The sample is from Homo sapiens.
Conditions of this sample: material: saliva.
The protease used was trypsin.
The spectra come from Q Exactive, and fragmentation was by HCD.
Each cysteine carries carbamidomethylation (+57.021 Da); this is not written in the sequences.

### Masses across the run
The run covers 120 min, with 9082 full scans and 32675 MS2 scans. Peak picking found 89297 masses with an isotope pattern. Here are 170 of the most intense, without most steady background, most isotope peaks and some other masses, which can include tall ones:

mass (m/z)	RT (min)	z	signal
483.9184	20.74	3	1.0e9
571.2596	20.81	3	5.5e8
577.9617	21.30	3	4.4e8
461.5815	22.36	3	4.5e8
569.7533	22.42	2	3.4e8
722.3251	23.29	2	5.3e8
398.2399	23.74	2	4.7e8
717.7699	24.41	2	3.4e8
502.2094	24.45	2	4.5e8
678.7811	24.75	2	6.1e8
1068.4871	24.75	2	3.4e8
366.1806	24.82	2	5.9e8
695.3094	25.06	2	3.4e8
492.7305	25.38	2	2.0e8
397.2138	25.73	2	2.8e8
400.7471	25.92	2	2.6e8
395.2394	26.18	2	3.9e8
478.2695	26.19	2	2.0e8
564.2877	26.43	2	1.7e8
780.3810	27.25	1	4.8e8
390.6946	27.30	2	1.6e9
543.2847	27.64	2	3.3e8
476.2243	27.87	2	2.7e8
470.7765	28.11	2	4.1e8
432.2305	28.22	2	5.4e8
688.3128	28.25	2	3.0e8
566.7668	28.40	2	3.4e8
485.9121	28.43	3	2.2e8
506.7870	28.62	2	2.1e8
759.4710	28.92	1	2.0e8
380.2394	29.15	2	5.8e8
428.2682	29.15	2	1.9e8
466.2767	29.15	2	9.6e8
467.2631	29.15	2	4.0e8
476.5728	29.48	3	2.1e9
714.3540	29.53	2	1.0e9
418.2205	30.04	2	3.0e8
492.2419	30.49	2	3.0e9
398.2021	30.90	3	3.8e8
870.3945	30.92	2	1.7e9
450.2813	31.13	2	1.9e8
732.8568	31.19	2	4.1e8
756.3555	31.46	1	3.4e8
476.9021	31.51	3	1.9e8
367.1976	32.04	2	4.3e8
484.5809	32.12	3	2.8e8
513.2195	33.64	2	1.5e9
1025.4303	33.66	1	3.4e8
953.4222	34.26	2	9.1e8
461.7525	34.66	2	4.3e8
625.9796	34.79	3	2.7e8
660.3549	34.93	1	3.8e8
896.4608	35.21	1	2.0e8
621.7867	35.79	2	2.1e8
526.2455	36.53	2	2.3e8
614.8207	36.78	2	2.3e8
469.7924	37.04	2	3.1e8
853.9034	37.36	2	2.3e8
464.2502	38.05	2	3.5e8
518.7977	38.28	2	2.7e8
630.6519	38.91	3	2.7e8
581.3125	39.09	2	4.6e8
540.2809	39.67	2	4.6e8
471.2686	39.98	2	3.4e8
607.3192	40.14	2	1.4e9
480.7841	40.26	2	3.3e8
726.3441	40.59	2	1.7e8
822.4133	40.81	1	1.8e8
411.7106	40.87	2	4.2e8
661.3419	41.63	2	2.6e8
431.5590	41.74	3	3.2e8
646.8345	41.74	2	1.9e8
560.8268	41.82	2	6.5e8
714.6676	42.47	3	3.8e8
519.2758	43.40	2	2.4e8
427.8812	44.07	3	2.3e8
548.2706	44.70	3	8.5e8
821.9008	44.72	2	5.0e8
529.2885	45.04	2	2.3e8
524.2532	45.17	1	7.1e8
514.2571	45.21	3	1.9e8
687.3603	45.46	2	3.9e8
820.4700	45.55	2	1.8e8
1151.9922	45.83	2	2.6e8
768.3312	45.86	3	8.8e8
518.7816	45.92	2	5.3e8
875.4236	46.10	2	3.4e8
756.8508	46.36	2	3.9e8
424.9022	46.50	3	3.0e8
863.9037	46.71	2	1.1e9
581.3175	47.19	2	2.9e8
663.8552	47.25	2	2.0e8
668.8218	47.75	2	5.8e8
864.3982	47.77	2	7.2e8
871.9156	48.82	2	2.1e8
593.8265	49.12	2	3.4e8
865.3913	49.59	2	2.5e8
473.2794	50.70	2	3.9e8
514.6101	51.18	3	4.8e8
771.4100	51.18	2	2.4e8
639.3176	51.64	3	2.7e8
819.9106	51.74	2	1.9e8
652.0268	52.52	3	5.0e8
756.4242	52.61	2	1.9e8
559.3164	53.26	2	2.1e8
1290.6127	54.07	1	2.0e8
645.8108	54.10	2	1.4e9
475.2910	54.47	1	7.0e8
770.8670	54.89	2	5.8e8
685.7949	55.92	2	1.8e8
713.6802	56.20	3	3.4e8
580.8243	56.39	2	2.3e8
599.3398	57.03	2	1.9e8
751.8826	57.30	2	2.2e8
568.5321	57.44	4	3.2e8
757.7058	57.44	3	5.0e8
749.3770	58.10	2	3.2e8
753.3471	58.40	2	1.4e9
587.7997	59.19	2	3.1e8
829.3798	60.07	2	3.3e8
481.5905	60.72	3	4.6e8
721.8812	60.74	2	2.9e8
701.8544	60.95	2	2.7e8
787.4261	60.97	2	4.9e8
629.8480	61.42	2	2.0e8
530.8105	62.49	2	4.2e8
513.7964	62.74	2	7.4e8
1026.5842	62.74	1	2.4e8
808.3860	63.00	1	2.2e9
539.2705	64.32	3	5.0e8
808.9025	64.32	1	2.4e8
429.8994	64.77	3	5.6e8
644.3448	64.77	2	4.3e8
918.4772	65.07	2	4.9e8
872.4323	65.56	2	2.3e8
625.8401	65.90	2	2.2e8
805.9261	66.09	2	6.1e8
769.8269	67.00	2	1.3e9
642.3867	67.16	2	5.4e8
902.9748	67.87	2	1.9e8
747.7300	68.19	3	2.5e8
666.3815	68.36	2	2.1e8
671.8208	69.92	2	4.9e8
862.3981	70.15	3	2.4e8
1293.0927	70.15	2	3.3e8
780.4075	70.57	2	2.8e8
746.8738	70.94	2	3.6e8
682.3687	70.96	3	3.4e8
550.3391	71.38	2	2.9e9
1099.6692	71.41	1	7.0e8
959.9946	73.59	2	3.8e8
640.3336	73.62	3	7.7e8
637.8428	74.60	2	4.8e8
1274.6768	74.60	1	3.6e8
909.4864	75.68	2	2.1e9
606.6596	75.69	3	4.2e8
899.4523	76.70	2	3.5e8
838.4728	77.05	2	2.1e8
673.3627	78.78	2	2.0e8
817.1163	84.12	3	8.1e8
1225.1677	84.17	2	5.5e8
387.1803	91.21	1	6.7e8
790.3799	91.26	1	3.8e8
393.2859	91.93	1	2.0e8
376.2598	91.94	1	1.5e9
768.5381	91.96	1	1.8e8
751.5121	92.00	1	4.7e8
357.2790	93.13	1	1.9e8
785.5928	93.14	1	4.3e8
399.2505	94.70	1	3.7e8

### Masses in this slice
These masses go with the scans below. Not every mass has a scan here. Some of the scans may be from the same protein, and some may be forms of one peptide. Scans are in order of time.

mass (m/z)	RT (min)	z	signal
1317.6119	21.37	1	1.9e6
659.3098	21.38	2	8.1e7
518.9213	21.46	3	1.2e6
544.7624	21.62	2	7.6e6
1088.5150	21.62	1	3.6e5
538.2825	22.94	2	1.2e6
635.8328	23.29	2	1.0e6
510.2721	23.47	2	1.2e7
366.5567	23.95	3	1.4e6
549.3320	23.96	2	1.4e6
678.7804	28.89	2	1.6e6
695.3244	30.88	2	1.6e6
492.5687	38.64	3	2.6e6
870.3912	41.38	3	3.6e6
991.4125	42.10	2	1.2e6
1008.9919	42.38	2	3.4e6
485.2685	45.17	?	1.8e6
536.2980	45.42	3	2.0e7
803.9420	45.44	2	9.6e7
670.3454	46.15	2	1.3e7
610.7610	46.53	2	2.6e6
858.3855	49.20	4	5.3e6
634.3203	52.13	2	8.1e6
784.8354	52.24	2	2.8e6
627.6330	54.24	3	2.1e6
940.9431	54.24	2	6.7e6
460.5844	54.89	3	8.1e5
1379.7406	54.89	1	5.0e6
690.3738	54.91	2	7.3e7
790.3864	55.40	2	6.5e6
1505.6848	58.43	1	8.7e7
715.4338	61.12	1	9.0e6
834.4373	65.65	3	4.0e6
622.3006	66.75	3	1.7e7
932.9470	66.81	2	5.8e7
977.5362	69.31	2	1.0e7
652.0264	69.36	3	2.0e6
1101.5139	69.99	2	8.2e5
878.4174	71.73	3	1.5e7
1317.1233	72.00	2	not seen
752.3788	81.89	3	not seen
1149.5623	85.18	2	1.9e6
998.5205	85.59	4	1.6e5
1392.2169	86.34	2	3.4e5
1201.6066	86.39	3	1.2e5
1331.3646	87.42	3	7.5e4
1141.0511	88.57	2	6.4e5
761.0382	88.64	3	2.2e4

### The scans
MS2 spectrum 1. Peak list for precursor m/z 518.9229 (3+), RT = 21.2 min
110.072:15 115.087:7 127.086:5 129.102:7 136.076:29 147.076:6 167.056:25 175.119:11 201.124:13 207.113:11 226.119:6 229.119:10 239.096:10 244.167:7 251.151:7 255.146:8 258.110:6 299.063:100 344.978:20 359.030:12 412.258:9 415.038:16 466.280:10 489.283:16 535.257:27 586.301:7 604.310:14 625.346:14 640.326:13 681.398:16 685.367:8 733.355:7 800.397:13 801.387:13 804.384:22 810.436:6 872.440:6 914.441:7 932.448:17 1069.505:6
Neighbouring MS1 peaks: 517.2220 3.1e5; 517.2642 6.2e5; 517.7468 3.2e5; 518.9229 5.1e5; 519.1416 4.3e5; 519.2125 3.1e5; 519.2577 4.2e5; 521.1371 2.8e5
Match: SSTPLHQAEDSQVR
Match probability: 99%
Fragment annotation: 535.257 -> y9++, 804.384 -> y7+, 932.448 -> y8+, 489.283 -> y4+, 110.072 -> Imm-H, 604.310 -> y5+, 640.326 -> y11++, 175.119 -> y1+, 733.355 -> y6+, 586.301 -> y5-H2O+, 914.441 -> y8-H2O+, 1069.505 -> y9+, 258.110 -> b3-H2O+, 147.076 -> a2+

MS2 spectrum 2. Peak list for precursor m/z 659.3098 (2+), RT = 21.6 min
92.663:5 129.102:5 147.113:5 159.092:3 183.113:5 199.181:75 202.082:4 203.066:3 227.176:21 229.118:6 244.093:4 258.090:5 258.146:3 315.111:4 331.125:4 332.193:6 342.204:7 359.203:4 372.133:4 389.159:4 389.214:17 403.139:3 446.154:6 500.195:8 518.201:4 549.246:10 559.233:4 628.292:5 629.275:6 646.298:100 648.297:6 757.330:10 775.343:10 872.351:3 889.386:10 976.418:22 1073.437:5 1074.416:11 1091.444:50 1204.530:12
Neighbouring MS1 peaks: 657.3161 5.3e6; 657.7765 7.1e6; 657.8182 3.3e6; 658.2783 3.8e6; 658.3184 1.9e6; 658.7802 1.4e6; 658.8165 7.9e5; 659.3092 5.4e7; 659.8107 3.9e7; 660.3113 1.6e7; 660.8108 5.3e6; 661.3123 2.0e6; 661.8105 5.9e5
Match: ILDSNEPCGGQK
Match probability: 99%
Fragment annotation: 646.298 -> y6+, 199.181 -> a2+, 1091.444 -> y10+, 976.418 -> y9+, 227.176 -> b2+, 389.214 -> y4+, 1204.530 -> y11+, 1074.416 -> y10-NH3+, 775.343 -> y7+, 549.246 -> y5+, 889.386 -> y8+, 757.330 -> y7-H2O+, 500.195 -> internal PCGGQ, 342.204 -> b3+, 629.275 -> y6-NH3+, 332.193 -> y3+, 446.154 -> internal DSNE, 229.118 -> internal LD, 147.113 -> y1+, 258.090 -> internal PC, 129.102 -> y1-H2O+, 1073.437 -> y10-H2O+, 202.082 -> internal SN, 315.111 -> internal PCG, 331.125 -> internal SNE, 244.093 -> internal NE, 372.133 -> internal PCGG, 203.066 -> internal DS, 872.351 -> y8-NH3+, 403.139 -> internal CGGQ, 258.146 -> y2-NH3+

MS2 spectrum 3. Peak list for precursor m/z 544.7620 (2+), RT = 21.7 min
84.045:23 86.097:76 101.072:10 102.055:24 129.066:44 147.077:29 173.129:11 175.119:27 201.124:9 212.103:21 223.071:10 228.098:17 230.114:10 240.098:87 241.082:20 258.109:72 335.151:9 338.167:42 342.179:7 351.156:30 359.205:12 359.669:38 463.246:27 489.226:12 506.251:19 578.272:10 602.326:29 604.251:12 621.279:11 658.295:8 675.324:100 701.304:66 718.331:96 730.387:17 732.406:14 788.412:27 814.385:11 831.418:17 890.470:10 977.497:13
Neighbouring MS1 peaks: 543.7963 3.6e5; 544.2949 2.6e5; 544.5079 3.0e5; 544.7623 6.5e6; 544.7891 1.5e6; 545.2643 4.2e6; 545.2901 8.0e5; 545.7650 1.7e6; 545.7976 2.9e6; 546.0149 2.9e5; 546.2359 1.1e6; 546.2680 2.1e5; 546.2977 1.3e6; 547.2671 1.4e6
Match: EQLPDK(carb)CR
Match probability: 90%
Fragment annotation: 718.331 -> y5+, 240.098 -> b2-H2O+, 86.097 -> Imm-L/I, 258.109 -> b2+, 701.304 -> y5-NH3+, 359.669 -> y5++, 351.156 -> y5-NH3++, 175.119 -> y1+, 102.055 -> a1+, 84.045 -> Imm-E-H2O, 241.082 -> b2-NH3+, 506.251 -> y3+, 831.418 -> y6+, 604.251 -> y4-NH3+, 489.226 -> y3-NH3+, 814.385 -> y6-NH3+, 621.279 -> y4+, 230.114 -> a2+, 101.072 -> Imm-Q, 335.151 -> y2+

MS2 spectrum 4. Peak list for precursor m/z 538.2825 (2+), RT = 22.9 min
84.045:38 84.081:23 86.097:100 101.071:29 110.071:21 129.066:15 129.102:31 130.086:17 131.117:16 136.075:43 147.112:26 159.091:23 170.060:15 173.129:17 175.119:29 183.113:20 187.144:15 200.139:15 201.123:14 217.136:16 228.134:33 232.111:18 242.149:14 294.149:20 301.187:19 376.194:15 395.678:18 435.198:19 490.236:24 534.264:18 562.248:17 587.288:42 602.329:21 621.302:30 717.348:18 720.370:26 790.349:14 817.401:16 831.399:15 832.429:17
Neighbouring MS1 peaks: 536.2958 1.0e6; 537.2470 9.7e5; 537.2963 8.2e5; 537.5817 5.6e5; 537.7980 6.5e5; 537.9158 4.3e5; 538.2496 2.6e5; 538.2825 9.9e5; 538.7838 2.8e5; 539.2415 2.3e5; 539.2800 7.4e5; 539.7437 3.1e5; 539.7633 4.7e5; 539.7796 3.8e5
Match: GAVQVSVCQK
Match probability: 99%
Fragment annotation: 84.045 -> Imm-Q-NH3, 228.134 -> b3+, 129.102 -> y1-H2O+, 621.302 -> y5+, 101.071 -> a2+, 720.370 -> y6+, 147.112 -> y1+, 84.081 -> Imm-K-NH3, 435.198 -> y3+, 534.264 -> y4+, 130.086 -> y1-NH3+, 200.139 -> a3+, 831.399 -> y7-NH3+, 129.066 -> b2+

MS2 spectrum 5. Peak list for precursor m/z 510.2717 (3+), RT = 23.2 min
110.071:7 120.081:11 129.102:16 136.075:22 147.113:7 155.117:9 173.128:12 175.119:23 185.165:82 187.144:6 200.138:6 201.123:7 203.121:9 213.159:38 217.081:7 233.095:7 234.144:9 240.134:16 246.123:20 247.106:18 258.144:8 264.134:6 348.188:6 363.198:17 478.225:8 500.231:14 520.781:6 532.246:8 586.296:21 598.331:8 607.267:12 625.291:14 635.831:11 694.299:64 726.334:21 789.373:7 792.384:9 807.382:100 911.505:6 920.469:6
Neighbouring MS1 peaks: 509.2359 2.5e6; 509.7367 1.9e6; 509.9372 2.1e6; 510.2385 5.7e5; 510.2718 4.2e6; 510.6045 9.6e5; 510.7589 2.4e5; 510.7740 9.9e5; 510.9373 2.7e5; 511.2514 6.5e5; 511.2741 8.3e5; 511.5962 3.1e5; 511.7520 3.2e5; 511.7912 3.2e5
Match: GSLVMEGQKHLNSK via the M+1 peak
Match probability: 99%
Fragment annotation: 586.296 -> y10++, 129.102 -> y1-H2O+, 240.134 -> b3-H2O+, 635.831 -> y11++, 234.144 -> y2+, 598.331 -> y5+, 258.144 -> b3+, 147.113 -> y1+, 110.071 -> Imm-H, 348.188 -> y3+, 520.781 -> y9++, 911.505 -> y8+

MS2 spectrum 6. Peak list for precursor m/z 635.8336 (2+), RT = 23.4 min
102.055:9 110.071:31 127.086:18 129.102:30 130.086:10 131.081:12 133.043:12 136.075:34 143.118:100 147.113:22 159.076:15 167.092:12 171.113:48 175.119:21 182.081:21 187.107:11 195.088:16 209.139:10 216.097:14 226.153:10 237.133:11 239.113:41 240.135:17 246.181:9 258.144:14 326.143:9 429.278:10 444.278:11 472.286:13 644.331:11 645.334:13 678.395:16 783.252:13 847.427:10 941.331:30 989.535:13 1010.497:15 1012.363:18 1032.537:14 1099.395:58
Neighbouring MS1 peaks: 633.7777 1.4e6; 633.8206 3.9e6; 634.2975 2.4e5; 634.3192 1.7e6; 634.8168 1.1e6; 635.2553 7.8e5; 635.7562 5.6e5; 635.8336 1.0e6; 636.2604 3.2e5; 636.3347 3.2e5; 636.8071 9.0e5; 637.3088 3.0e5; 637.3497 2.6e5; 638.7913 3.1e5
Match: THSSLLCPK(carb)GK
Match probability: 40%
Fragment annotation: 239.113 -> b2+, 110.071 -> Imm-H, 129.102 -> y1-H2O+, 147.113 -> y1+, 1032.537 -> y9+, 472.286 -> y4+, 133.043 -> Imm-C(cam), 187.107 -> y2-NH3+, 130.086 -> y1-NH3+, 326.143 -> b3+

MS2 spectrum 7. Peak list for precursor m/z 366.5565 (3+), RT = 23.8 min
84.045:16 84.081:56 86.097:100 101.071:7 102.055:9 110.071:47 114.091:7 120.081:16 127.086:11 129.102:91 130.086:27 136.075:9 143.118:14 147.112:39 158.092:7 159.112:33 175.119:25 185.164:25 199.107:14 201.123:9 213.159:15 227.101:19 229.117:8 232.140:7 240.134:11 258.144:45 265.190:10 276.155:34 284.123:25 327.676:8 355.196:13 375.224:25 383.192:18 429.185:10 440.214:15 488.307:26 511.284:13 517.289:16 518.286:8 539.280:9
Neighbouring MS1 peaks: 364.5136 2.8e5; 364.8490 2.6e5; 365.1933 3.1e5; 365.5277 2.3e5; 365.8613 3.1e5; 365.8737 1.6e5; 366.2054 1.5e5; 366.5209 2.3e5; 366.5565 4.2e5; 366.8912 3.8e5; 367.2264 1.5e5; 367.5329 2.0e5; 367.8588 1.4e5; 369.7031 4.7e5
Match: VKPEGVLVEK
Match probability: 99%
Fragment annotation: 86.097 -> Imm-L/I, 129.102 -> y1-H2O+, 84.081 -> Imm-K-NH3, 258.144 -> y2-H2O+, 147.112 -> y1+, 276.155 -> y2+, 130.086 -> y1-NH3+, 488.307 -> y4+, 375.224 -> y3+, 284.123 -> internal PEG, 383.192 -> internal PEGV, 84.045 -> Imm-E-H2O, 511.284 -> b5+, 355.196 -> internal KPE, 102.055 -> Imm-E

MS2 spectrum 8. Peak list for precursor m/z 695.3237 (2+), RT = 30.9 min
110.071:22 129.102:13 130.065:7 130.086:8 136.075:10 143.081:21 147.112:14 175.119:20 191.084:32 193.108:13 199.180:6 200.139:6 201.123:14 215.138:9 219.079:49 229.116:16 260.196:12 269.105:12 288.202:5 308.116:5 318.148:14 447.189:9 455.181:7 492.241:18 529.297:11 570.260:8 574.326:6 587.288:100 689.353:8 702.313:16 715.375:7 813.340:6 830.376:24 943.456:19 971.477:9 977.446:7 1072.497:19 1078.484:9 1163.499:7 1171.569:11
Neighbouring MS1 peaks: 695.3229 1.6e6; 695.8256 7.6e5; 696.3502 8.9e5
Match: SMVELQDPNSNR
Match probability: 99%
Fragment annotation: 587.288 -> y5+, 219.079 -> b2+, 191.084 -> a2+, 830.376 -> y7+, 175.119 -> y1+, 1072.497 -> y9+, 943.456 -> y8+, 702.313 -> y6+, 229.116 -> internal VE, 201.123 -> internal VE-CO, 318.148 -> b3+, 1171.569 -> y10+, 447.189 -> b4+, 570.260 -> y5-NH3+, 813.340 -> y7-NH3+

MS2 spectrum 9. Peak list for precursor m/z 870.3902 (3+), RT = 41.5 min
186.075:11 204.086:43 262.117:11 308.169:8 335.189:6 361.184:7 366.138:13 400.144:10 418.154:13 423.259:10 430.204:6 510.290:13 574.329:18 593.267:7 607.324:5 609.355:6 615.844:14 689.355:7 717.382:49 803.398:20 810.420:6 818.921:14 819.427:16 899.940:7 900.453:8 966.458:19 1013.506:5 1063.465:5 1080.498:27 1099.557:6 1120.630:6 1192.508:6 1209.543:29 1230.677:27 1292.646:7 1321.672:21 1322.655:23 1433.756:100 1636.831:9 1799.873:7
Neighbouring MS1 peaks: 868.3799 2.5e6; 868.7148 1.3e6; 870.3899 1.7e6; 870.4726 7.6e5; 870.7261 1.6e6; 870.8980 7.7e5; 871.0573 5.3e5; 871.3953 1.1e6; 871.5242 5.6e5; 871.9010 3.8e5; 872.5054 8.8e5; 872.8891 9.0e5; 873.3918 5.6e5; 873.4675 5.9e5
Match: LGHIN(HexNAc2Hex6)FTISTK
Match probability: 90%
Fragment annotation: 1433.756 -> Y1+, 717.382 -> Y1++, 204.086 -> HexNAc oxonium, 1230.677 -> Y0+, 819.427 -> Y2++ M+1, 615.844 -> Y0++, 818.921 -> Y2++, 366.138 -> HexHexNAc oxonium, 262.117 -> internal NF, 186.075 -> HexNAc-H2O oxonium, 1636.831 -> Y2+, 308.169 -> b3+, 899.940 -> Y3++, 335.189 -> y3+, 810.420 -> y7+

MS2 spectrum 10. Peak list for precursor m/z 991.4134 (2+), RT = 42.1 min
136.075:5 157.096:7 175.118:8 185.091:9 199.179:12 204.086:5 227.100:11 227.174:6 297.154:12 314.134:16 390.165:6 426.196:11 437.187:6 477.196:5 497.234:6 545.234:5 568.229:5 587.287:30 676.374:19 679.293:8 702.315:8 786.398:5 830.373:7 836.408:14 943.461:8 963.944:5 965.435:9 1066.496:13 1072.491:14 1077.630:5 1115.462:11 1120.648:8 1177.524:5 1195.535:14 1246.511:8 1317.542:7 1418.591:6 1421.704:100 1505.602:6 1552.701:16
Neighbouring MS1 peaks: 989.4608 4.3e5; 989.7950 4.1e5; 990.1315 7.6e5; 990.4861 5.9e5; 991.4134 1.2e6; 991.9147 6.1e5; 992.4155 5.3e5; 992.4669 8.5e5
Match: SPEYSTAMGAGGGHPEAFES
Match probability: 90%
Fragment annotation: 314.134 -> b3+, 1115.462 -> y12+, 185.091 -> b2+, 679.293 -> y6+, 1246.511 -> y13+, 1317.542 -> y14+, 157.096 -> a2+, 1418.591 -> y15+, 136.075 -> Imm-Y, 477.196 -> b4+

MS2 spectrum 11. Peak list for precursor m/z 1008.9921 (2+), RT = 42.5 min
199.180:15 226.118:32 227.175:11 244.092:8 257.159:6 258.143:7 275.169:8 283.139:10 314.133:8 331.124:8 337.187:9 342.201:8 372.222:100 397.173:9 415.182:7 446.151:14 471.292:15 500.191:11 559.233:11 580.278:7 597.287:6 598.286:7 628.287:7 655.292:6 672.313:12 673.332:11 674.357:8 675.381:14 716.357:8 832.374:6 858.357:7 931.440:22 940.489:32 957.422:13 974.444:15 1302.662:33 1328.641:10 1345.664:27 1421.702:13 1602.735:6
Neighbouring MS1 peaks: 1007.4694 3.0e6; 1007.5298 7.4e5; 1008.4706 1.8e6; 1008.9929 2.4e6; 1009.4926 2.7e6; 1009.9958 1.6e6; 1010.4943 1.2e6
Match: ILDSNEPCGGQK(carb)GFVPQK
Match probability: 40%
Fragment annotation: 372.222 -> y3+, 226.118 -> internal PQ, 1345.664 -> y12+, 471.292 -> y4+, 199.180 -> a2+, 446.151 -> internal DSNE, 675.381 -> y6+, 672.313 -> b6+, 500.191 -> internal PCGGQ, 673.332 -> y12++, 227.175 -> b2+, 1328.641 -> y12-NH3+, 342.201 -> b3+, 331.124 -> internal SNE, 244.092 -> internal NE, 275.169 -> y2+, 258.143 -> y2-NH3+, 257.159 -> y2-H2O+, 655.292 -> b6-NH3+

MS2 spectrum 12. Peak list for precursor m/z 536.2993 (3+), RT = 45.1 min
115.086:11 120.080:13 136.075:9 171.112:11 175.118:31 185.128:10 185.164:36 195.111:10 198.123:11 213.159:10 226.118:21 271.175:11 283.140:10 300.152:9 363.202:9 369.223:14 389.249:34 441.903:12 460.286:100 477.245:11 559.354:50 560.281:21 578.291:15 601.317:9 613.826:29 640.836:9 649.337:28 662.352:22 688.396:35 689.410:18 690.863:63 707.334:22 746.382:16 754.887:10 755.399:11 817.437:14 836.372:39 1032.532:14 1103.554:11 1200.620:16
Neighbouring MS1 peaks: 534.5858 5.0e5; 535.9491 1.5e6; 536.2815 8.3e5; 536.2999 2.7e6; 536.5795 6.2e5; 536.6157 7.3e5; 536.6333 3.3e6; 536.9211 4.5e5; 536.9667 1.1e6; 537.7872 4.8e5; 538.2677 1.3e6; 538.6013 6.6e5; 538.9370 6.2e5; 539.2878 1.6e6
Match: LVPPPAGGTEEVATIR
Match probability: 99%
Fragment annotation: 460.286 -> y4+, 559.354 -> y5+, 185.164 -> a2+, 688.396 -> y6+, 389.249 -> y3+, 175.118 -> y1+, 649.337 -> y13++, 226.118 -> internal PAG, 1200.620 -> y12+, 817.437 -> y7+, 1032.532 -> y10+, 171.112 -> internal VA, 271.175 -> y2-NH3+, 1103.554 -> y11+, 477.245 -> internal PPPAGG, 283.140 -> internal PAGG, 213.159 -> b2+, 195.111 -> internal PP, 363.202 -> internal PPPA, 300.152 -> internal EVA

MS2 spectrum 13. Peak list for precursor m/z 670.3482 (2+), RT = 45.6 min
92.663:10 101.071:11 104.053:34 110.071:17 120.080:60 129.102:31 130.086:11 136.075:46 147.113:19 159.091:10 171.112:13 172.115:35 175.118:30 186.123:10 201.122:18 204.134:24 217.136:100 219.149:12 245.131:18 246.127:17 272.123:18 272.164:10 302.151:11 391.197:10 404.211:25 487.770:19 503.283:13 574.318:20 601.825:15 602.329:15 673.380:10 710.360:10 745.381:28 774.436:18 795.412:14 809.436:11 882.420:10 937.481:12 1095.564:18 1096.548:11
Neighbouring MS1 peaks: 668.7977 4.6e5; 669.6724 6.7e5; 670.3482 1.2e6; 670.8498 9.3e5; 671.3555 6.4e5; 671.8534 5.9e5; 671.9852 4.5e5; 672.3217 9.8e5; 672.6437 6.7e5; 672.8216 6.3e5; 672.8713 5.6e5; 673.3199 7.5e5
Match: MLGTYTVAVAEGK
Match probability: 99%
Fragment annotation: 217.136 -> a2+, 136.075 -> Imm-Y, 104.053 -> Imm-M, 129.102 -> y1-H2O+, 404.211 -> y4+, 204.134 -> y2+, 574.318 -> y6+, 147.113 -> y1+, 201.122 -> internal TV, 774.436 -> y8+, 245.131 -> b2+, 1095.564 -> y11+, 171.112 -> internal LG, 503.283 -> y5+, 937.481 -> y9+, 302.151 -> b3+, 130.086 -> y1-NH3+, 673.380 -> y7+, 186.123 -> y2-H2O+

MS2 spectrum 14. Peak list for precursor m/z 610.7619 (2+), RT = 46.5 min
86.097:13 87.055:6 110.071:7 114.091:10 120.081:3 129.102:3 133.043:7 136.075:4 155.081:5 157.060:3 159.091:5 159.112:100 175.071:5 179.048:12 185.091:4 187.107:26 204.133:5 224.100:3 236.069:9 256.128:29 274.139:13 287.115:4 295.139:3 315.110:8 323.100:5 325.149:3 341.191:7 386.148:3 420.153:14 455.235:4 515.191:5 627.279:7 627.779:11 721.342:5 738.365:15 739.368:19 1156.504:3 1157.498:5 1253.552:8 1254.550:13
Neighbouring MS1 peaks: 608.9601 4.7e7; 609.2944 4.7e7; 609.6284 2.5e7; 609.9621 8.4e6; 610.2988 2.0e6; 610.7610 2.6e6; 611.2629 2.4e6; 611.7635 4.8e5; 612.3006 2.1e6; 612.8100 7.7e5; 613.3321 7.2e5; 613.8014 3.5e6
Match: WMAGNQLPSGC
Match probability: 70%
Fragment annotation: 420.153 -> y4+, 86.097 -> Imm-L/I, 179.048 -> y1+, 236.069 -> y2+, 133.043 -> Imm-C(cam), 87.055 -> Imm-N, 159.091 -> Imm-W, 323.100 -> y3+

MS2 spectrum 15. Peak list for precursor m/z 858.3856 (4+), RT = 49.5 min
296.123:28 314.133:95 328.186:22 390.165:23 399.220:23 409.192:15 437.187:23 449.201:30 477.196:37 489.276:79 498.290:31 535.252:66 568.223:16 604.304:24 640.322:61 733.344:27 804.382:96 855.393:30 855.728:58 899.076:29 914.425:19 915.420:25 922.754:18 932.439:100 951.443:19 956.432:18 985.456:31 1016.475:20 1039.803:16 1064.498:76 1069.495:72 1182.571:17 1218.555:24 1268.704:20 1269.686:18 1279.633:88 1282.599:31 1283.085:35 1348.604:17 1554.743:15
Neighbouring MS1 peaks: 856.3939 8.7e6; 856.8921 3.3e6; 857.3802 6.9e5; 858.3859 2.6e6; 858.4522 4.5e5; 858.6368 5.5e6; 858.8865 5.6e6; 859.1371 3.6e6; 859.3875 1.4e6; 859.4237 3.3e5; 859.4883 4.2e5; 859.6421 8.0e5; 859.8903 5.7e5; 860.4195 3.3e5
Compared with scan 1, the neutral mass is about 1875.77 Da heavier. Recurring here: scan 1's y4+, y5+, y6+, y7+, y8+, y9+, y9++ and y11++.
Match: SPEYSTAMGAGGGHPEAFESSTPLHQAEDSQVR
Match probability: 99%
Fragment annotation: 932.439 -> y8+, 804.382 -> y7+, 314.133 -> b3+, 1279.633 -> y11+, 489.276 -> y4+, 1064.498 -> y19++, 1069.495 -> y9+, 535.252 -> y9++, 640.322 -> y11++, 855.728 -> y25+++ M+1, 477.196 -> b4+, 985.456 -> y29+++, 1282.599 -> y25++, 449.201 -> a4+, 855.393 -> y25+++, 899.076 -> y26+++, 296.123 -> b3-H2O+, 733.344 -> y6+, 915.420 -> y8-NH3+, 1218.555 -> y23++, 604.304 -> y5+, 399.220 -> internal STPL, 390.165 -> internal PEY, 951.443 -> y17++, 914.425 -> y8-H2O+, 922.754 -> y27+++, 956.432 -> y28+++, 1182.571 -> y10+, 1039.803 -> y30+++, 1554.743 -> y14+

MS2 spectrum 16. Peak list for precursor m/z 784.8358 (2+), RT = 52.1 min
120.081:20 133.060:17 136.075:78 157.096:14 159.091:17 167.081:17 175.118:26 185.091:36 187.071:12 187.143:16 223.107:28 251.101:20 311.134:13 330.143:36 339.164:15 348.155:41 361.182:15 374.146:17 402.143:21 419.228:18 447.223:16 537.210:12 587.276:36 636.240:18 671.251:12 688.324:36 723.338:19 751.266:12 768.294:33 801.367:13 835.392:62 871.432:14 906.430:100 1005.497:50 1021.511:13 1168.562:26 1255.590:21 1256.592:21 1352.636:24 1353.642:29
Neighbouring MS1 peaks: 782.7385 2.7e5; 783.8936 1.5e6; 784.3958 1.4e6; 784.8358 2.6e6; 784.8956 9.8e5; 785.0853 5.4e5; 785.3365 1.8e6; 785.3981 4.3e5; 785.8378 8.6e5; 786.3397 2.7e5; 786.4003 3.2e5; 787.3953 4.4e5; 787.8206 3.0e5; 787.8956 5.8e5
Match: WMAGNQLPSGCYAN
Match probability: 60%
Fragment annotation: 136.075 -> Imm-Y, 768.294 -> y7+, 159.091 -> Imm-W, 133.060 -> y1+, 801.367 -> b7+, 751.266 -> y7-NH3+, 671.251 -> y6+, 187.071 -> y2-NH3+

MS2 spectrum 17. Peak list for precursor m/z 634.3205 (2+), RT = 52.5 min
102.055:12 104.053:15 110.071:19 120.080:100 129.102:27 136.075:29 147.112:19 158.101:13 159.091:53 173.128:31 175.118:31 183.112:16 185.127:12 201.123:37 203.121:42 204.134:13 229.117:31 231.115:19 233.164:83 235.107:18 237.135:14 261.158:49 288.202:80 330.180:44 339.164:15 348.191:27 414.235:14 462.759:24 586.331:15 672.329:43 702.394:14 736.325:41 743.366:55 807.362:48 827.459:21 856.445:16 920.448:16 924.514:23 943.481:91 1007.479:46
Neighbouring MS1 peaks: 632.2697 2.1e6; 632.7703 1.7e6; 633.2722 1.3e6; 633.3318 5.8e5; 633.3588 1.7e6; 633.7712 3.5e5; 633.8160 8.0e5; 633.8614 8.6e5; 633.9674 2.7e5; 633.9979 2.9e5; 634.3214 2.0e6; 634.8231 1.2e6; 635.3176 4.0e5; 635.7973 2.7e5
Match: IFSLAGEM(ox)DIR
Match probability: 99%
Fragment annotation: 120.080 -> Imm-F, 943.481 -> y9-CH4SO+, 233.164 -> a2+, 288.202 -> y2+, 743.366 -> y7-CH4SO+, 261.158 -> b2+, 807.362 -> y7+, 1007.479 -> y9+, 330.180 -> b3-H2O+, 672.329 -> y6-CH4SO+, 736.325 -> y6+, 201.123 -> internal SL, 229.117 -> internal DI, 175.118 -> y1+, 173.128 -> internal SL-CO, 348.191 -> b3+, 235.107 -> internal FS, 856.445 -> y8-CH4SO+, 920.448 -> y8+, 183.112 -> internal SL-H2O, 104.053 -> Imm-M, 185.127 -> internal LA, 102.055 -> Imm-E

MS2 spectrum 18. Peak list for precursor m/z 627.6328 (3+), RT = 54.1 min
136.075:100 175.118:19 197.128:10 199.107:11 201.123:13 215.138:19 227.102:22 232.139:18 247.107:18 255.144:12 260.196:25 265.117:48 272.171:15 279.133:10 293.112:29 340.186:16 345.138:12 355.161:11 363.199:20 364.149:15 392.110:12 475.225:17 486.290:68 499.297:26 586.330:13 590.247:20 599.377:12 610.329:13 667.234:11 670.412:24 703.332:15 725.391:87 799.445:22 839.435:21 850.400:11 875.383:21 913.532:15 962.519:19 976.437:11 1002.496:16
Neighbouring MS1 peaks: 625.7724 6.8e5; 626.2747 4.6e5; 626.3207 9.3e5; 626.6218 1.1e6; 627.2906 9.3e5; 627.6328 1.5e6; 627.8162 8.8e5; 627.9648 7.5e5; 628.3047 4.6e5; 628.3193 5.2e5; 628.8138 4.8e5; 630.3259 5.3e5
Match: FQM(ox)EDLVYNPEQVPR
Match probability: 99%
Fragment annotation: 136.075 -> Imm-Y, 725.391 -> y6+, 499.297 -> y4+, 839.435 -> y7+, 363.199 -> y6++, 175.118 -> y1+, 1002.496 -> y8+, 272.171 -> y2+, 610.329 -> y5-H2O+, 392.110 -> internal M(ox)ED, 255.144 -> y2-NH3+, 355.161 -> internal PEQ, 667.234 -> b5+
Probable second peptide in the scan: EYYEALPELK, charge 2, m/z 627.82; its peaks: 260.196 -> y2+, 293.112 -> b2+, 486.290 -> y4+, 599.377 -> y5+, 670.412 -> y6+, 962.519 -> y8+

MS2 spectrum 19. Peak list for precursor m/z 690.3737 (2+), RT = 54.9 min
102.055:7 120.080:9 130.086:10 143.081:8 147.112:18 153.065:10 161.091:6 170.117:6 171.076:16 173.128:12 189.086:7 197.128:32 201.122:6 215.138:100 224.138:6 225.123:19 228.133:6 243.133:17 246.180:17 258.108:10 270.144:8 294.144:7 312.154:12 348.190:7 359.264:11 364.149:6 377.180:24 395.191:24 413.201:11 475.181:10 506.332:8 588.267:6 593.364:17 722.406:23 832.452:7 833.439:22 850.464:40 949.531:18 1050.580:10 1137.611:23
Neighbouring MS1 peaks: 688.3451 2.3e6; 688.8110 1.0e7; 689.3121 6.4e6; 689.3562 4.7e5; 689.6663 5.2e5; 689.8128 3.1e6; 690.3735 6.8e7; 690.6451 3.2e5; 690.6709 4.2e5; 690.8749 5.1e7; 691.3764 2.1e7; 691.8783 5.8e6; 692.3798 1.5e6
Match: ELSTVQESFLVK
Match probability: 99%
Fragment annotation: 215.138 -> a2+, 850.464 -> y7+, 1137.611 -> y10+, 722.406 -> y6+, 833.439 -> y7-NH3+, 225.123 -> b2-H2O+, 949.531 -> y8+, 147.112 -> y1+, 243.133 -> b2+, 593.364 -> y5+, 246.180 -> y2+, 171.076 -> internal ST-H2O, 173.128 -> internal LS-CO, 312.154 -> b3-H2O+, 359.264 -> y3+, 413.201 -> b4-H2O+, 130.086 -> y1-NH3+, 1050.580 -> y9+, 258.108 -> internal QE, 120.080 -> Imm-F, 506.332 -> y4+, 348.190 -> internal SFL, 102.055 -> a1+, 832.452 -> y7-H2O+, 189.086 -> internal ST, 228.133 -> internal VQ, 201.122 -> internal LS, 161.091 -> internal ST-CO, 364.149 -> internal ESF

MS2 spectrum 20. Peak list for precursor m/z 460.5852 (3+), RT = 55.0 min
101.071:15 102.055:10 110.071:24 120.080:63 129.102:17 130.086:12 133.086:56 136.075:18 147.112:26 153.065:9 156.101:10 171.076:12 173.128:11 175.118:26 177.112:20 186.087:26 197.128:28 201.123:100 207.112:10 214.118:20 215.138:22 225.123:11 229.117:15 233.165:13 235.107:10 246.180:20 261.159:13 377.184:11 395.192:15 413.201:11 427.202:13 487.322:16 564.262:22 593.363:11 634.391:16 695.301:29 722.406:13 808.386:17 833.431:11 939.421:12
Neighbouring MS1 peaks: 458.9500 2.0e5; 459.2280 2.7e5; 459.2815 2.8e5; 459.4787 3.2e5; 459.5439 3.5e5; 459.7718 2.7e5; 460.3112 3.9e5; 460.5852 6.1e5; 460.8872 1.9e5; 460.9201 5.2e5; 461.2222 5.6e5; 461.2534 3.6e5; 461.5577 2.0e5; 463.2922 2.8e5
The same neutral mass as scan 19, in a different charge state and at about the same time. Shared peaks include scan 19's y1+, y2+, y5+ and y6+.
Match: ELSTVQESFLVK
Match probability: 90%
Fragment annotation: 120.080 -> Imm-F, 147.112 -> y1+, 215.138 -> a2+, 246.180 -> y2+, 129.102 -> y1-H2O+, 101.071 -> Imm-Q, 722.406 -> y6+, 130.086 -> y1-NH3+, 593.363 -> y5+, 413.201 -> b4-H2O+, 225.123 -> b2-H2O+, 833.431 -> y7-NH3+, 102.055 -> a1+
Probable second peptide in the scan: DIVNMLMHHDR, charge 3, m/z 460.89; its peaks: 175.118 -> y1+, 229.117 -> b2+, 427.202 -> y3+, 564.262 -> y4+, 695.301 -> y5+, 808.386 -> y6+

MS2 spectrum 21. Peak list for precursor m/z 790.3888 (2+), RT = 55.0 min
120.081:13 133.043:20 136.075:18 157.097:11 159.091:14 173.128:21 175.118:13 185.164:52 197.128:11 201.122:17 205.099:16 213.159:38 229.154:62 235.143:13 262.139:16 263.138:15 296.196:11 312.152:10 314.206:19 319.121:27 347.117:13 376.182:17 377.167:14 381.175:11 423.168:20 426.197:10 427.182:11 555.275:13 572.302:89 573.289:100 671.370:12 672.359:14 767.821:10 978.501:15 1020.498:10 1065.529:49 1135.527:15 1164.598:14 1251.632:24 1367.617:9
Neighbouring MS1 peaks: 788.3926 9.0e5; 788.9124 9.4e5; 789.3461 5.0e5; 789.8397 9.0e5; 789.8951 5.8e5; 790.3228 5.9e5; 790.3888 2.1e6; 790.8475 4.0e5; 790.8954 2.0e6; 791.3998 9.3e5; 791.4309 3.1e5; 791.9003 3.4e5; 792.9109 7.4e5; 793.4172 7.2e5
Match: IVTMDSN(deam)FVPVNDK
Match probability: 65%
Other candidates: IVTMDSNFVPVN(deam)DK (prob. 30%)
The fragments leave the site open.
Fragment annotation (first sequence): 572.302 -> y5+, 185.164 -> a2+, 213.159 -> b2+, 314.206 -> b3+, 376.182 -> y3+, 262.139 -> y2+, 1135.527 -> y10+, 555.275 -> y5-NH3+, 120.081 -> Imm-F, 671.370 -> y6+, 296.196 -> b3-H2O+, 426.197 -> internal PVND, 1020.498 -> y9+, 1367.617 -> y12+

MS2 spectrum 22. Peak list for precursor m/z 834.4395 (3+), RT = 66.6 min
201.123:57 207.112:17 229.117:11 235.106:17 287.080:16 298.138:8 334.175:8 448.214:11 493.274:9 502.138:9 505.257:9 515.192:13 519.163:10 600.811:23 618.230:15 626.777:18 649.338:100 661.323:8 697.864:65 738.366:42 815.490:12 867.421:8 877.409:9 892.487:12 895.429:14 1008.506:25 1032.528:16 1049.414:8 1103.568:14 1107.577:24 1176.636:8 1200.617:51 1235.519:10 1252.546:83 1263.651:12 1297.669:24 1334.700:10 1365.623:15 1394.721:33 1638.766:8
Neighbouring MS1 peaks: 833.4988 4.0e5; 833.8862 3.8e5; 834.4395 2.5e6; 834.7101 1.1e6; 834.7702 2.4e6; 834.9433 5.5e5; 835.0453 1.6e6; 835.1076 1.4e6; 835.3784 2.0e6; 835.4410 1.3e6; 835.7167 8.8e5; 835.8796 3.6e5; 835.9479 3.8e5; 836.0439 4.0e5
Relative to scan 12, this peptide measures about 894.42 Da heavier. Shared peaks include that scan's y10+, y11+, y12+ and y13++. Shifted by that mass: scan 12's b2+ to 1107.577 (b9+ here).
Match: HLHCISFLVPPPAGGTEEVATIR
Match probability: 90%
Fragment annotation: 649.338 -> y13++, 697.864 -> y14++, 201.123 -> internal IS, 1200.617 -> y12+, 1394.721 -> y14+, 1008.506 -> b8+, 1107.577 -> b9+, 1297.669 -> y13+, 600.811 -> y12++, 235.106 -> internal SF, 207.112 -> internal SF-CO, 1032.528 -> y10+, 1103.568 -> y11+, 895.429 -> b7+, 448.214 -> b7++, 229.117 -> internal EV, 877.409 -> b7-H2O+, 867.421 -> a7+, 661.323 -> b5+

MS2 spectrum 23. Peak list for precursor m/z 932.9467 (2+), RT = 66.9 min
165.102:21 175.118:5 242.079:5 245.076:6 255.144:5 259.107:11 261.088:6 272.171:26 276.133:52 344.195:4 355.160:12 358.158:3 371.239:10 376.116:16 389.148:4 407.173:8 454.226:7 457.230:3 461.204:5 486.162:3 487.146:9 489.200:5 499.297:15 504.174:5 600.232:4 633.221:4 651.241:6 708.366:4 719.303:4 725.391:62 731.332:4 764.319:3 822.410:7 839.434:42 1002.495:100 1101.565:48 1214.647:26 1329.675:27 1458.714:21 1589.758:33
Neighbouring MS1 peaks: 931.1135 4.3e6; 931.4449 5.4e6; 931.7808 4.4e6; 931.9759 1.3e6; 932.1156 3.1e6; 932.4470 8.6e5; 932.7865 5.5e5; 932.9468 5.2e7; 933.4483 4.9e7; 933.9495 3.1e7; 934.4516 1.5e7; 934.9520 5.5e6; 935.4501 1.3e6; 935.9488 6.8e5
Compared with scan 18, the neutral mass is about 16.00 Da lighter. Recurring here: that scan's y1+, y2+, y4+, y6+, y7+ and y8+. Shifted by that mass: scan 18's b5+ to 651.241.
Match: FQMEDLVYNPEQVPR
Match probability: 99%
Fragment annotation: 1002.495 -> y8+, 725.391 -> y6+, 276.133 -> b2+, 1101.565 -> y9+, 839.434 -> y7+, 1589.758 -> y13+, 1329.675 -> y11+, 1214.647 -> y10+, 272.171 -> y2+, 1458.714 -> y12+, 376.116 -> internal MED, 499.297 -> y4+, 355.160 -> internal PEQ, 259.107 -> b2-NH3+, 371.239 -> y3+, 407.173 -> b3+, 454.226 -> internal PEQV, 822.410 -> y7-NH3+, 261.088 -> internal ME, 651.241 -> b5+, 245.076 -> internal ED, 175.118 -> y1+, 255.144 -> y2-NH3+, 504.174 -> internal QMED, 489.200 -> internal MEDL, 389.148 -> internal QME, 708.366 -> y6-NH3+, 764.319 -> b6+, 358.158 -> internal EDL, 457.230 -> internal EDLV

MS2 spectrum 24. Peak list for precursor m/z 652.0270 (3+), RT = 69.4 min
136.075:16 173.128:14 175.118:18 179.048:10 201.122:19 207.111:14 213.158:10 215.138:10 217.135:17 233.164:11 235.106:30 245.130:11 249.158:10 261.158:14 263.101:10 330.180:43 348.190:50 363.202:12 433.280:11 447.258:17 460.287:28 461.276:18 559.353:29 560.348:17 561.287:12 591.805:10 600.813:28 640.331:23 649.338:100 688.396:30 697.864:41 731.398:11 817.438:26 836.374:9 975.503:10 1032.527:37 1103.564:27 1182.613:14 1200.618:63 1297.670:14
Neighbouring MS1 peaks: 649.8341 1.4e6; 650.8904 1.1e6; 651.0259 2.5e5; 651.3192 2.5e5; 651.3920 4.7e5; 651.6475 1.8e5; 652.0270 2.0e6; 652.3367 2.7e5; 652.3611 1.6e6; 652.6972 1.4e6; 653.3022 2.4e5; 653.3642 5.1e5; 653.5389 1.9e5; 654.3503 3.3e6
Compared with scan 12, the neutral mass is about 347.18 Da heavier. Recurring here: that scan's y4+, y5+, y6+, y7+, y10+, y11+, y12+ and y13++.
Match: ISFLVPPPAGGTEEVATIR
Match probability: 99%
Fragment annotation: 649.338 -> y13++, 1200.618 -> y12+, 348.190 -> b3+, 330.180 -> b3-H2O+, 697.864 -> y14++, 1032.527 -> y10+, 688.396 -> y6+, 235.106 -> internal SF, 559.353 -> y5+, 600.813 -> y12++, 460.287 -> y4+, 1103.564 -> y11+, 817.438 -> y7+, 640.331 -> y13-H2O++, 201.122 -> b2+, 461.276 -> b4+, 175.118 -> y1+, 447.258 -> internal SFLV, 207.111 -> internal SF-CO, 1297.670 -> y13+, 173.128 -> a2+, 261.158 -> internal FL, 1182.613 -> y12-H2O+, 363.202 -> internal PPPA, 233.164 -> internal FL-CO, 433.280 -> a4+, 213.158 -> internal LV, 215.138 -> internal TI, 591.805 -> y12-H2O++, 975.503 -> y9+

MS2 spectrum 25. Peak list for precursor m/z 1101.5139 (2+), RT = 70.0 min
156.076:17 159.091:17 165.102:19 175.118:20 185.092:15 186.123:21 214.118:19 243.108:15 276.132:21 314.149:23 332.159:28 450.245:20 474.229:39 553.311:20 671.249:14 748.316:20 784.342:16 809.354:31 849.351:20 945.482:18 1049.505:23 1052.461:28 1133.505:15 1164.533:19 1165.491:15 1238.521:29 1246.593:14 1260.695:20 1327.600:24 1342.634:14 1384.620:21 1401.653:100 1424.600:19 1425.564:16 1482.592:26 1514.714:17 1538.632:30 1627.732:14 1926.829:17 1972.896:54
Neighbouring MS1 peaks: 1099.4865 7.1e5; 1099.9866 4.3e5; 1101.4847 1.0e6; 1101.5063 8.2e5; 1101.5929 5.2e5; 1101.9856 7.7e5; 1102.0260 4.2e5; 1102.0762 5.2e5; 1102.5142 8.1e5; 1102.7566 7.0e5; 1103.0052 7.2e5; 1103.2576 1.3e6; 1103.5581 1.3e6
Match: WMAGNQLPSGCYANVGNLLH
Match probability: 60%
Fragment annotation: 1401.653 -> y13+, 1384.620 -> y13-NH3+, 553.311 -> y5+, 159.091 -> Imm-W, 1514.714 -> y14+, 156.076 -> y1+, 784.342 -> b7-NH3+, 243.108 -> internal AGN, 671.249 -> b6-NH3+

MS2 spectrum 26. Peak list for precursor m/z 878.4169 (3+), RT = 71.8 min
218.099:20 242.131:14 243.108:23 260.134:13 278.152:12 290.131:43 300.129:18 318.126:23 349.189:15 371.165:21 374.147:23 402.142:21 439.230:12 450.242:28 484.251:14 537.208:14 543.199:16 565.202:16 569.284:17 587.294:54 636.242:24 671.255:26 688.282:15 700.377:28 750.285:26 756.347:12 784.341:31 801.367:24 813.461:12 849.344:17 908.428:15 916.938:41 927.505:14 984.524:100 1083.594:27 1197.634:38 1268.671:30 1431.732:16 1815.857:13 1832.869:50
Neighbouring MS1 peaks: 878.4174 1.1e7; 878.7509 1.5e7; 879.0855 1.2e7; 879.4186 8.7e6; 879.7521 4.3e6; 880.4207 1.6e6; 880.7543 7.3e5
Match: WMAGNQLPSGCYANVGNLLHTAMK
Match probability: 99%
Fragment annotation: 984.524 -> y9+, 587.294 -> y5+, 1832.869 -> y17+, 290.131 -> a2+, 916.938 -> y17++, 1197.634 -> y11+, 784.341 -> b7-NH3+, 1268.671 -> y12+, 700.377 -> y6+, 1083.594 -> y10+, 671.255 -> b6-NH3+, 636.242 -> internal PSGCYA, 801.367 -> b7+, 318.126 -> b2+, 243.108 -> internal NQ, 374.147 -> internal MAGN, 402.142 -> internal PSGC, 371.165 -> internal AGNQ, 300.129 -> internal GNQ, 569.284 -> y5-H2O+, 1431.732 -> y13+, 543.199 -> b5-NH3+, 565.202 -> internal PSGCY, 349.189 -> y3+, 908.428 -> y17-NH3++, 688.282 -> b6+, 484.251 -> y9-NH3++, 927.505 -> y8+, 1815.857 -> y17-NH3+, 278.152 -> y2+, 813.461 -> y7+

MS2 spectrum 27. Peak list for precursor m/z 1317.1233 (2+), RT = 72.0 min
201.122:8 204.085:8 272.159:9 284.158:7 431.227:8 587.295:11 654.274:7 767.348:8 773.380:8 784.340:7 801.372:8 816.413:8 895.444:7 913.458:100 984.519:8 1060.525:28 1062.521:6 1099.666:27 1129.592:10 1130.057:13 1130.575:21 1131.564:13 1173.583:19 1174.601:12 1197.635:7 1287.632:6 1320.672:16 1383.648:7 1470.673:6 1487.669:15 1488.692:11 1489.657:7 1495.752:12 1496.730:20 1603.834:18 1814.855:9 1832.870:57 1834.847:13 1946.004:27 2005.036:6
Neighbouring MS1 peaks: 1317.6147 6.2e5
Same neutral mass as scan 26, in a different charge state and at about the same time. The peaks in common include that scan's b7+, y5+, y9+, y11+ and y17+.
Match: WMAGNQLPSGCYANVGNLLHTAMK
Match probability: 60%
Fragment annotation: 1832.870 -> y17+, 587.295 -> y5+, 1814.855 -> y17-H2O+, 801.372 -> b7+, 984.519 -> y9+, 784.340 -> b7-NH3+, 1197.635 -> y11+

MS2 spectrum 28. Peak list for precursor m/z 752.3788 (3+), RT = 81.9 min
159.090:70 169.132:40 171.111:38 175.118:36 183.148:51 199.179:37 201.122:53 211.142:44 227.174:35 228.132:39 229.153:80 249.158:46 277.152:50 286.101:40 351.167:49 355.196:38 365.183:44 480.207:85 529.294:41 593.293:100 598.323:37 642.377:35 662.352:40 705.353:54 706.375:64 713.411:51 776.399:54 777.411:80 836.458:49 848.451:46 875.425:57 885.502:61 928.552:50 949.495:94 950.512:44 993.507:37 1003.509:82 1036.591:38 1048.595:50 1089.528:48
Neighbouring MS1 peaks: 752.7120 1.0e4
Match: GGVDDEVSLTAYVTAALLEM(ox)GK
Match probability: 90%
Fragment annotation: 593.293 -> y5+, 949.495 -> y9+, 480.207 -> y4+, 777.411 -> y7+, 706.375 -> y6+, 885.502 -> y9-CH4SO+, 713.411 -> y7-CH4SO+, 351.167 -> y3+, 848.451 -> y8+, 529.294 -> y5-CH4SO+, 642.377 -> y6-CH4SO+

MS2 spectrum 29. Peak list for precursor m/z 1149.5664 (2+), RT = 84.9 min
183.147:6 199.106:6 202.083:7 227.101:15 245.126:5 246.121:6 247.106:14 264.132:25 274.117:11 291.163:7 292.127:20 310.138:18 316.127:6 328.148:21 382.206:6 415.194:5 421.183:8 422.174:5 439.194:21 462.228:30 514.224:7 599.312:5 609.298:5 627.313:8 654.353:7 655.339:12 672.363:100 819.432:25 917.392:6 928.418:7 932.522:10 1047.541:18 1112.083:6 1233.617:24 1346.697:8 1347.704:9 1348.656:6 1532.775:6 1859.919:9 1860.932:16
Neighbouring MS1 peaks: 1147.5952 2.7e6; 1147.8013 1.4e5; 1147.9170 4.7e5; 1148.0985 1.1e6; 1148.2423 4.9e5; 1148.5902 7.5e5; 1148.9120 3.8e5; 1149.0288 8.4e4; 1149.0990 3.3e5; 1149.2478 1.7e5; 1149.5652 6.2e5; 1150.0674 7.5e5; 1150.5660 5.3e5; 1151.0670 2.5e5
Match: QYFPETWLWDLFPIGNSGK
Match probability: 99%
Fragment annotation: 672.363 -> y7+, 462.228 -> y5+, 264.132 -> a2+, 819.432 -> y8+, 1233.617 -> y11+, 439.194 -> b3+, 328.148 -> internal PET, 292.127 -> b2+, 1047.541 -> y10+, 310.138 -> internal PET-H2O, 1860.932 -> y16+ M+1, 227.101 -> internal PE, 655.339 -> y7-NH3+, 274.117 -> b2-H2O+, 932.522 -> y9+, 1859.919 -> y16+, 1347.704 -> y12+ M+1, 627.313 -> internal PETWL, 1346.697 -> y12+, 421.183 -> b3-H2O+, 291.163 -> y3+, 514.224 -> internal PETW, 654.353 -> y7-H2O+, 199.106 -> internal PE-CO, 1532.775 -> y13+, 382.206 -> internal PIGN, 415.194 -> internal LWD, 245.126 -> internal FP

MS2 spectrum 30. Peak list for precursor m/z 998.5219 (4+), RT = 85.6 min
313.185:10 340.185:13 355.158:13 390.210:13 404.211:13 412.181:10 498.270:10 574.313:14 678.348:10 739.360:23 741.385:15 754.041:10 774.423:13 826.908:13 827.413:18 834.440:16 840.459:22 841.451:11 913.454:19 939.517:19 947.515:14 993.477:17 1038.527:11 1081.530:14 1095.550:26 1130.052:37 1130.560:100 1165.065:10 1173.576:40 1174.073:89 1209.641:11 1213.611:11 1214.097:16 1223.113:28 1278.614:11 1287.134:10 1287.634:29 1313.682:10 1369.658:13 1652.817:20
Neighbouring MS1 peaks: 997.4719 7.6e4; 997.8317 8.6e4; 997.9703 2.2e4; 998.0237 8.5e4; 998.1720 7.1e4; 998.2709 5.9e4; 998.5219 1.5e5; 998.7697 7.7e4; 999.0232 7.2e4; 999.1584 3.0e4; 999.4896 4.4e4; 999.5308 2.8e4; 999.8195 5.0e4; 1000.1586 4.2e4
Match: IAQWLEVVPEQGIVDLSFQLAPEAM(ox)LGTYTVAVAEGK via the M+2 peak
Match probability: 85%
Fragment annotation: 1095.550 -> y11+, 840.459 -> b7+, 1652.817 -> y16+, 939.517 -> b8+, 827.413 -> y16++ M+1, 1214.097 -> y23++, 741.385 -> b6+, 574.313 -> y6+, 404.211 -> y4+, 774.423 -> y8+, 355.158 -> internal PEQ, 826.908 -> y16++, 1038.527 -> y10+, 678.348 -> y13++, 313.185 -> b3+, 412.181 -> internal PEQG

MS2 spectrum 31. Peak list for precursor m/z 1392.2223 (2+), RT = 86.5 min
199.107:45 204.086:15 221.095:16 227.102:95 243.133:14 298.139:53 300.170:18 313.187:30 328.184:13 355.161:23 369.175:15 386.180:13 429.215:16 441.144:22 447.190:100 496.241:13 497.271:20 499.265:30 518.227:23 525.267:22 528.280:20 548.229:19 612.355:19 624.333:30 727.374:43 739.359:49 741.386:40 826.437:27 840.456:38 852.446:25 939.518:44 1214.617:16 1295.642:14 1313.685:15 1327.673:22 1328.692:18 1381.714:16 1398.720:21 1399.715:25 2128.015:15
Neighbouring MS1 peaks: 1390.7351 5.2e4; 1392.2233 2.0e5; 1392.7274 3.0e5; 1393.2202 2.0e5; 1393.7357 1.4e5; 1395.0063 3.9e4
Match: IAQWLEVVPEQGIVDLSFQLAPEAM
Match probability: 90%
Fragment annotation: 447.190 -> y4+, 298.139 -> internal APE, 939.518 -> b8+, 741.386 -> b6+, 840.456 -> b7+, 624.333 -> internal PEQGIV, 313.187 -> b3+, 499.265 -> b4+, 518.227 -> y5+, 355.161 -> internal PEQ, 525.267 -> internal PEQGI, 528.280 -> internal WLEV, 612.355 -> b5+, 221.095 -> y2+, 429.215 -> internal WLE, 369.175 -> internal APEA, 386.180 -> internal AQW, 328.184 -> internal EVV

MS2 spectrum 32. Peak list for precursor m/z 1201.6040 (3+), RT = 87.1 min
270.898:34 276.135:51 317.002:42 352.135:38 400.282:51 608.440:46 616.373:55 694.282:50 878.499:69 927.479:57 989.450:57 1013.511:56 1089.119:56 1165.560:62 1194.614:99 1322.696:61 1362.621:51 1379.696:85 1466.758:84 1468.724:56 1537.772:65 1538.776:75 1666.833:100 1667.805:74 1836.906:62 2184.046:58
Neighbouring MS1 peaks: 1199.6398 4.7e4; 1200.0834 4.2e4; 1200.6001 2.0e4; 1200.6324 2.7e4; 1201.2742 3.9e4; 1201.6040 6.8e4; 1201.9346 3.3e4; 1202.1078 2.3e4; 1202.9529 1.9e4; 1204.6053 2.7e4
Match: LVFQQDTLPNVPGM(ox)YTLEASGQGCVYVQTVLR via the M+3 peak
Match probability: 60%
Other candidates: LVFQQDTLPNVP(ox)GMYTLEASGQGCVYVQTVLR via the M+3 peak (prob. 25%)
The fragments leave the site open.
Fragment annotation (first sequence): 1666.833 -> y15+, 1194.614 -> y10+, 1379.696 -> y12+, 1466.758 -> y13+, 1538.776 -> b14-H2O+, 878.499 -> y7+, 1537.772 -> y14+, 1322.696 -> y11+, 927.479 -> b8-H2O+, 1013.511 -> y18-H2O++, 616.373 -> y5+

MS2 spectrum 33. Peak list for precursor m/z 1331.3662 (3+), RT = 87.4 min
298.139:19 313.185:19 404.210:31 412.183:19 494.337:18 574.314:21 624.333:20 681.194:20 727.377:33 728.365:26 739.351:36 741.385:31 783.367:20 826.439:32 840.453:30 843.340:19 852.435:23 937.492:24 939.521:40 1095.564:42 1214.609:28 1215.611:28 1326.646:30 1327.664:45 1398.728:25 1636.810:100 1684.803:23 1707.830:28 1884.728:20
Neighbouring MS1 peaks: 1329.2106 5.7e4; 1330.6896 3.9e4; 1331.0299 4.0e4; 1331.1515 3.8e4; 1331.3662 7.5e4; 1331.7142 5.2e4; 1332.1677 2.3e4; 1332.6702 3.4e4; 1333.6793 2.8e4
Match: IAQWLEVVP(ox)EQGIVDLSFQLAPEAMLGTYTVAVAEGK via the M+3 peak
Match probability: 85%
Fragment annotation: 1636.810 -> y16+, 1095.564 -> y11+, 939.521 -> b8+, 741.385 -> b6+, 404.210 -> y4+, 840.453 -> b7+, 937.492 -> y9+, 574.314 -> y6+, 313.185 -> b3+, 298.139 -> internal APE

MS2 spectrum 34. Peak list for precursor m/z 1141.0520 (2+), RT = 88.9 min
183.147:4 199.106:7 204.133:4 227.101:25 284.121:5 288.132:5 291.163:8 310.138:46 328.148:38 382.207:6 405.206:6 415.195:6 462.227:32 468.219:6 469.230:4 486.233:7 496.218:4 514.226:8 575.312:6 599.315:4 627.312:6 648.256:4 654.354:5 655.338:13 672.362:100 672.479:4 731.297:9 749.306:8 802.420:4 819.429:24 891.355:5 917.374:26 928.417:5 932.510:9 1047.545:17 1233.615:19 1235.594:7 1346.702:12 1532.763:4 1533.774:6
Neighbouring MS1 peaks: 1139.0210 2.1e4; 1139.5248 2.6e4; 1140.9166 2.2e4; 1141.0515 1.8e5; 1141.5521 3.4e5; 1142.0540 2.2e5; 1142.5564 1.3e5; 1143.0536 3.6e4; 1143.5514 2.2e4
Relative to scan 29, the neutral mass is about 17.03 Da lighter. Recurring here: that scan's y5+, y7+, y8+, y9+, y10+, y11+, y12+ and y13+.
Match: (pyro)-QYFPETWLWDLFPIGNSGK
Match probability: 99%
Fragment annotation: 672.362 -> y7+, 310.138 -> internal PET-H2O, 328.148 -> internal PET, 462.227 -> y5+, 917.374 -> b7-H2O+, 227.101 -> internal PE, 819.429 -> y8+, 1233.615 -> y11+, 1047.545 -> y10+, 655.338 -> y7-NH3+, 1346.702 -> y12+, 932.510 -> y9+, 731.297 -> b6-H2O+, 291.163 -> y3+, 514.226 -> internal PETW, 749.306 -> b6+, 199.106 -> internal PE-CO, 627.312 -> internal PETWL, 415.195 -> internal LWD, 405.206 -> y4+, 1533.774 -> y13+ M+1, 575.312 -> y6+, 382.207 -> internal PIGN, 654.354 -> y7-H2O+, 288.132 -> internal TW, 648.256 -> b5+, 204.133 -> y2+, 1532.763 -> y13+

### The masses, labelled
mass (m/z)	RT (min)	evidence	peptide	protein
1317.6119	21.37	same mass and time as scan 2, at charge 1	ILDSNEPCGGQK	A2ML1
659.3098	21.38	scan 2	ILDSNEPCGGQK	A2ML1
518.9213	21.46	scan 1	SSTPLHQAEDSQVR	A2ML1
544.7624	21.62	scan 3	EQLPDK(carb)CR	A2ML1
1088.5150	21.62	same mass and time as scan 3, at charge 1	EQLPDK(carb)CR	A2ML1
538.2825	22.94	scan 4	GAVQVSVCQK	A2ML1
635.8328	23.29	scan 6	THSSLLCPK(carb)GK (only a guess)	A2ML1, if the peptide is right
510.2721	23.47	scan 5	GSLVMEGQKHLNSK via the M+1 peak	A2ML1
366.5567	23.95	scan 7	VKPEGVLVEK	A2ML1
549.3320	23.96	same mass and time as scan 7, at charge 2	VKPEGVLVEK	A2ML1
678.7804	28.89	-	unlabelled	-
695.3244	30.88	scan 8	SMVELQDPNSNR	A2ML1
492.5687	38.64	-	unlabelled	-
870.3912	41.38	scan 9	LGHIN(HexNAc2Hex6)FTISTK	A2ML1
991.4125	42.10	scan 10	SPEYSTAMGAGGGHPEAFES	A2ML1
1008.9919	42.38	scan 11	ILDSNEPCGGQK(carb)GFVPQK (only a guess)	A2ML1, if the peptide is right
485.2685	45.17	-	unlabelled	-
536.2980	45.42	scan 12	LVPPPAGGTEEVATIR	A2ML1
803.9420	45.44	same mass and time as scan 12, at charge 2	LVPPPAGGTEEVATIR	A2ML1
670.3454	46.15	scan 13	MLGTYTVAVAEGK	A2ML1
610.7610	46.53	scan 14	WMAGNQLPSGC (uncertain)	A2ML1, if the peptide is right
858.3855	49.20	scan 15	SPEYSTAMGAGGGHPEAFESSTPLHQAEDSQVR	A2ML1
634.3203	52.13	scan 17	IFSLAGEM(ox)DIR	A2ML1
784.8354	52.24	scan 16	WMAGNQLPSGCYAN (uncertain)	A2ML1, if the peptide is right
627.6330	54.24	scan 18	FQM(ox)EDLVYNPEQVPR	A2ML1
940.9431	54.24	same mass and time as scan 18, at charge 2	FQM(ox)EDLVYNPEQVPR	A2ML1
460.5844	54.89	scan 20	ELSTVQESFLVK	A2ML1
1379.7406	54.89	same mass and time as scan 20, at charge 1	ELSTVQESFLVK	A2ML1
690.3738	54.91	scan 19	ELSTVQESFLVK	A2ML1
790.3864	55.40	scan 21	IVTMDSN(deam)FVPVNDK (site uncertain)	A2ML1
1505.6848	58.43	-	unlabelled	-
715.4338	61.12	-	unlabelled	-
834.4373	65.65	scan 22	HLHCISFLVPPPAGGTEEVATIR	A2ML1
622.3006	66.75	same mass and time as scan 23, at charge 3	FQMEDLVYNPEQVPR	A2ML1
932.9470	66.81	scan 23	FQMEDLVYNPEQVPR	A2ML1
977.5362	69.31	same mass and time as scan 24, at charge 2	ISFLVPPPAGGTEEVATIR	A2ML1
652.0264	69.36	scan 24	ISFLVPPPAGGTEEVATIR	A2ML1
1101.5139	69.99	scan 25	WMAGNQLPSGCYANVGNLLH (uncertain)	A2ML1, if the peptide is right
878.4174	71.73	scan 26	WMAGNQLPSGCYANVGNLLHTAMK	A2ML1
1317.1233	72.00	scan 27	WMAGNQLPSGCYANVGNLLHTAMK (uncertain)	A2ML1, if the peptide is right
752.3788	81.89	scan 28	GGVDDEVSLTAYVTAALLEM(ox)GK	A2ML1
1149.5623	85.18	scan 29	QYFPETWLWDLFPIGNSGK	A2ML1
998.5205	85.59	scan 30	IAQWLEVVPEQGIVDLSFQLAPEAM(ox)LGTYTVAVAEGK via the M+2 peak	A2ML1
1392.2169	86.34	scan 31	IAQWLEVVPEQGIVDLSFQLAPEAM	A2ML1
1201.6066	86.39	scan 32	LVFQQDTLPNVPGM(ox)YTLEASGQGCVYVQTVLR via the M+3 peak (site uncertain)	A2ML1
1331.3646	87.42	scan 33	IAQWLEVVP(ox)EQGIVDLSFQLAPEAMLGTYTVAVAEGK via the M+3 peak	A2ML1
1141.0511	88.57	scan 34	(pyro)-QYFPETWLWDLFPIGNSGK	A2ML1
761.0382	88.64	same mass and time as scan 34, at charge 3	(pyro)-QYFPETWLWDLFPIGNSGK	A2ML1

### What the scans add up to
- Scans 1, 2, 3, 4, 5, 7, 8, 9, 10, 12, 13, 15, 17, 18, 19, 20, 21, 22, 23, 24, 26, 28, 29, 30, 31, 32, 33 and 34: 24 peptides of Alpha-2-macroglobulin-like protein 1 (A2ML1, A8K2U0). These scans cover residues 75-97, 141-154, 156-204, 228-239, 252-261, 273-280, 419-433, 497-510, 698-749, 863-885, 903-912, 1065-1110, 1143-1153 and 1284-1315 of its 1454 residues. Scans 6, 11, 14, 16, 25 and 27 may belong here too.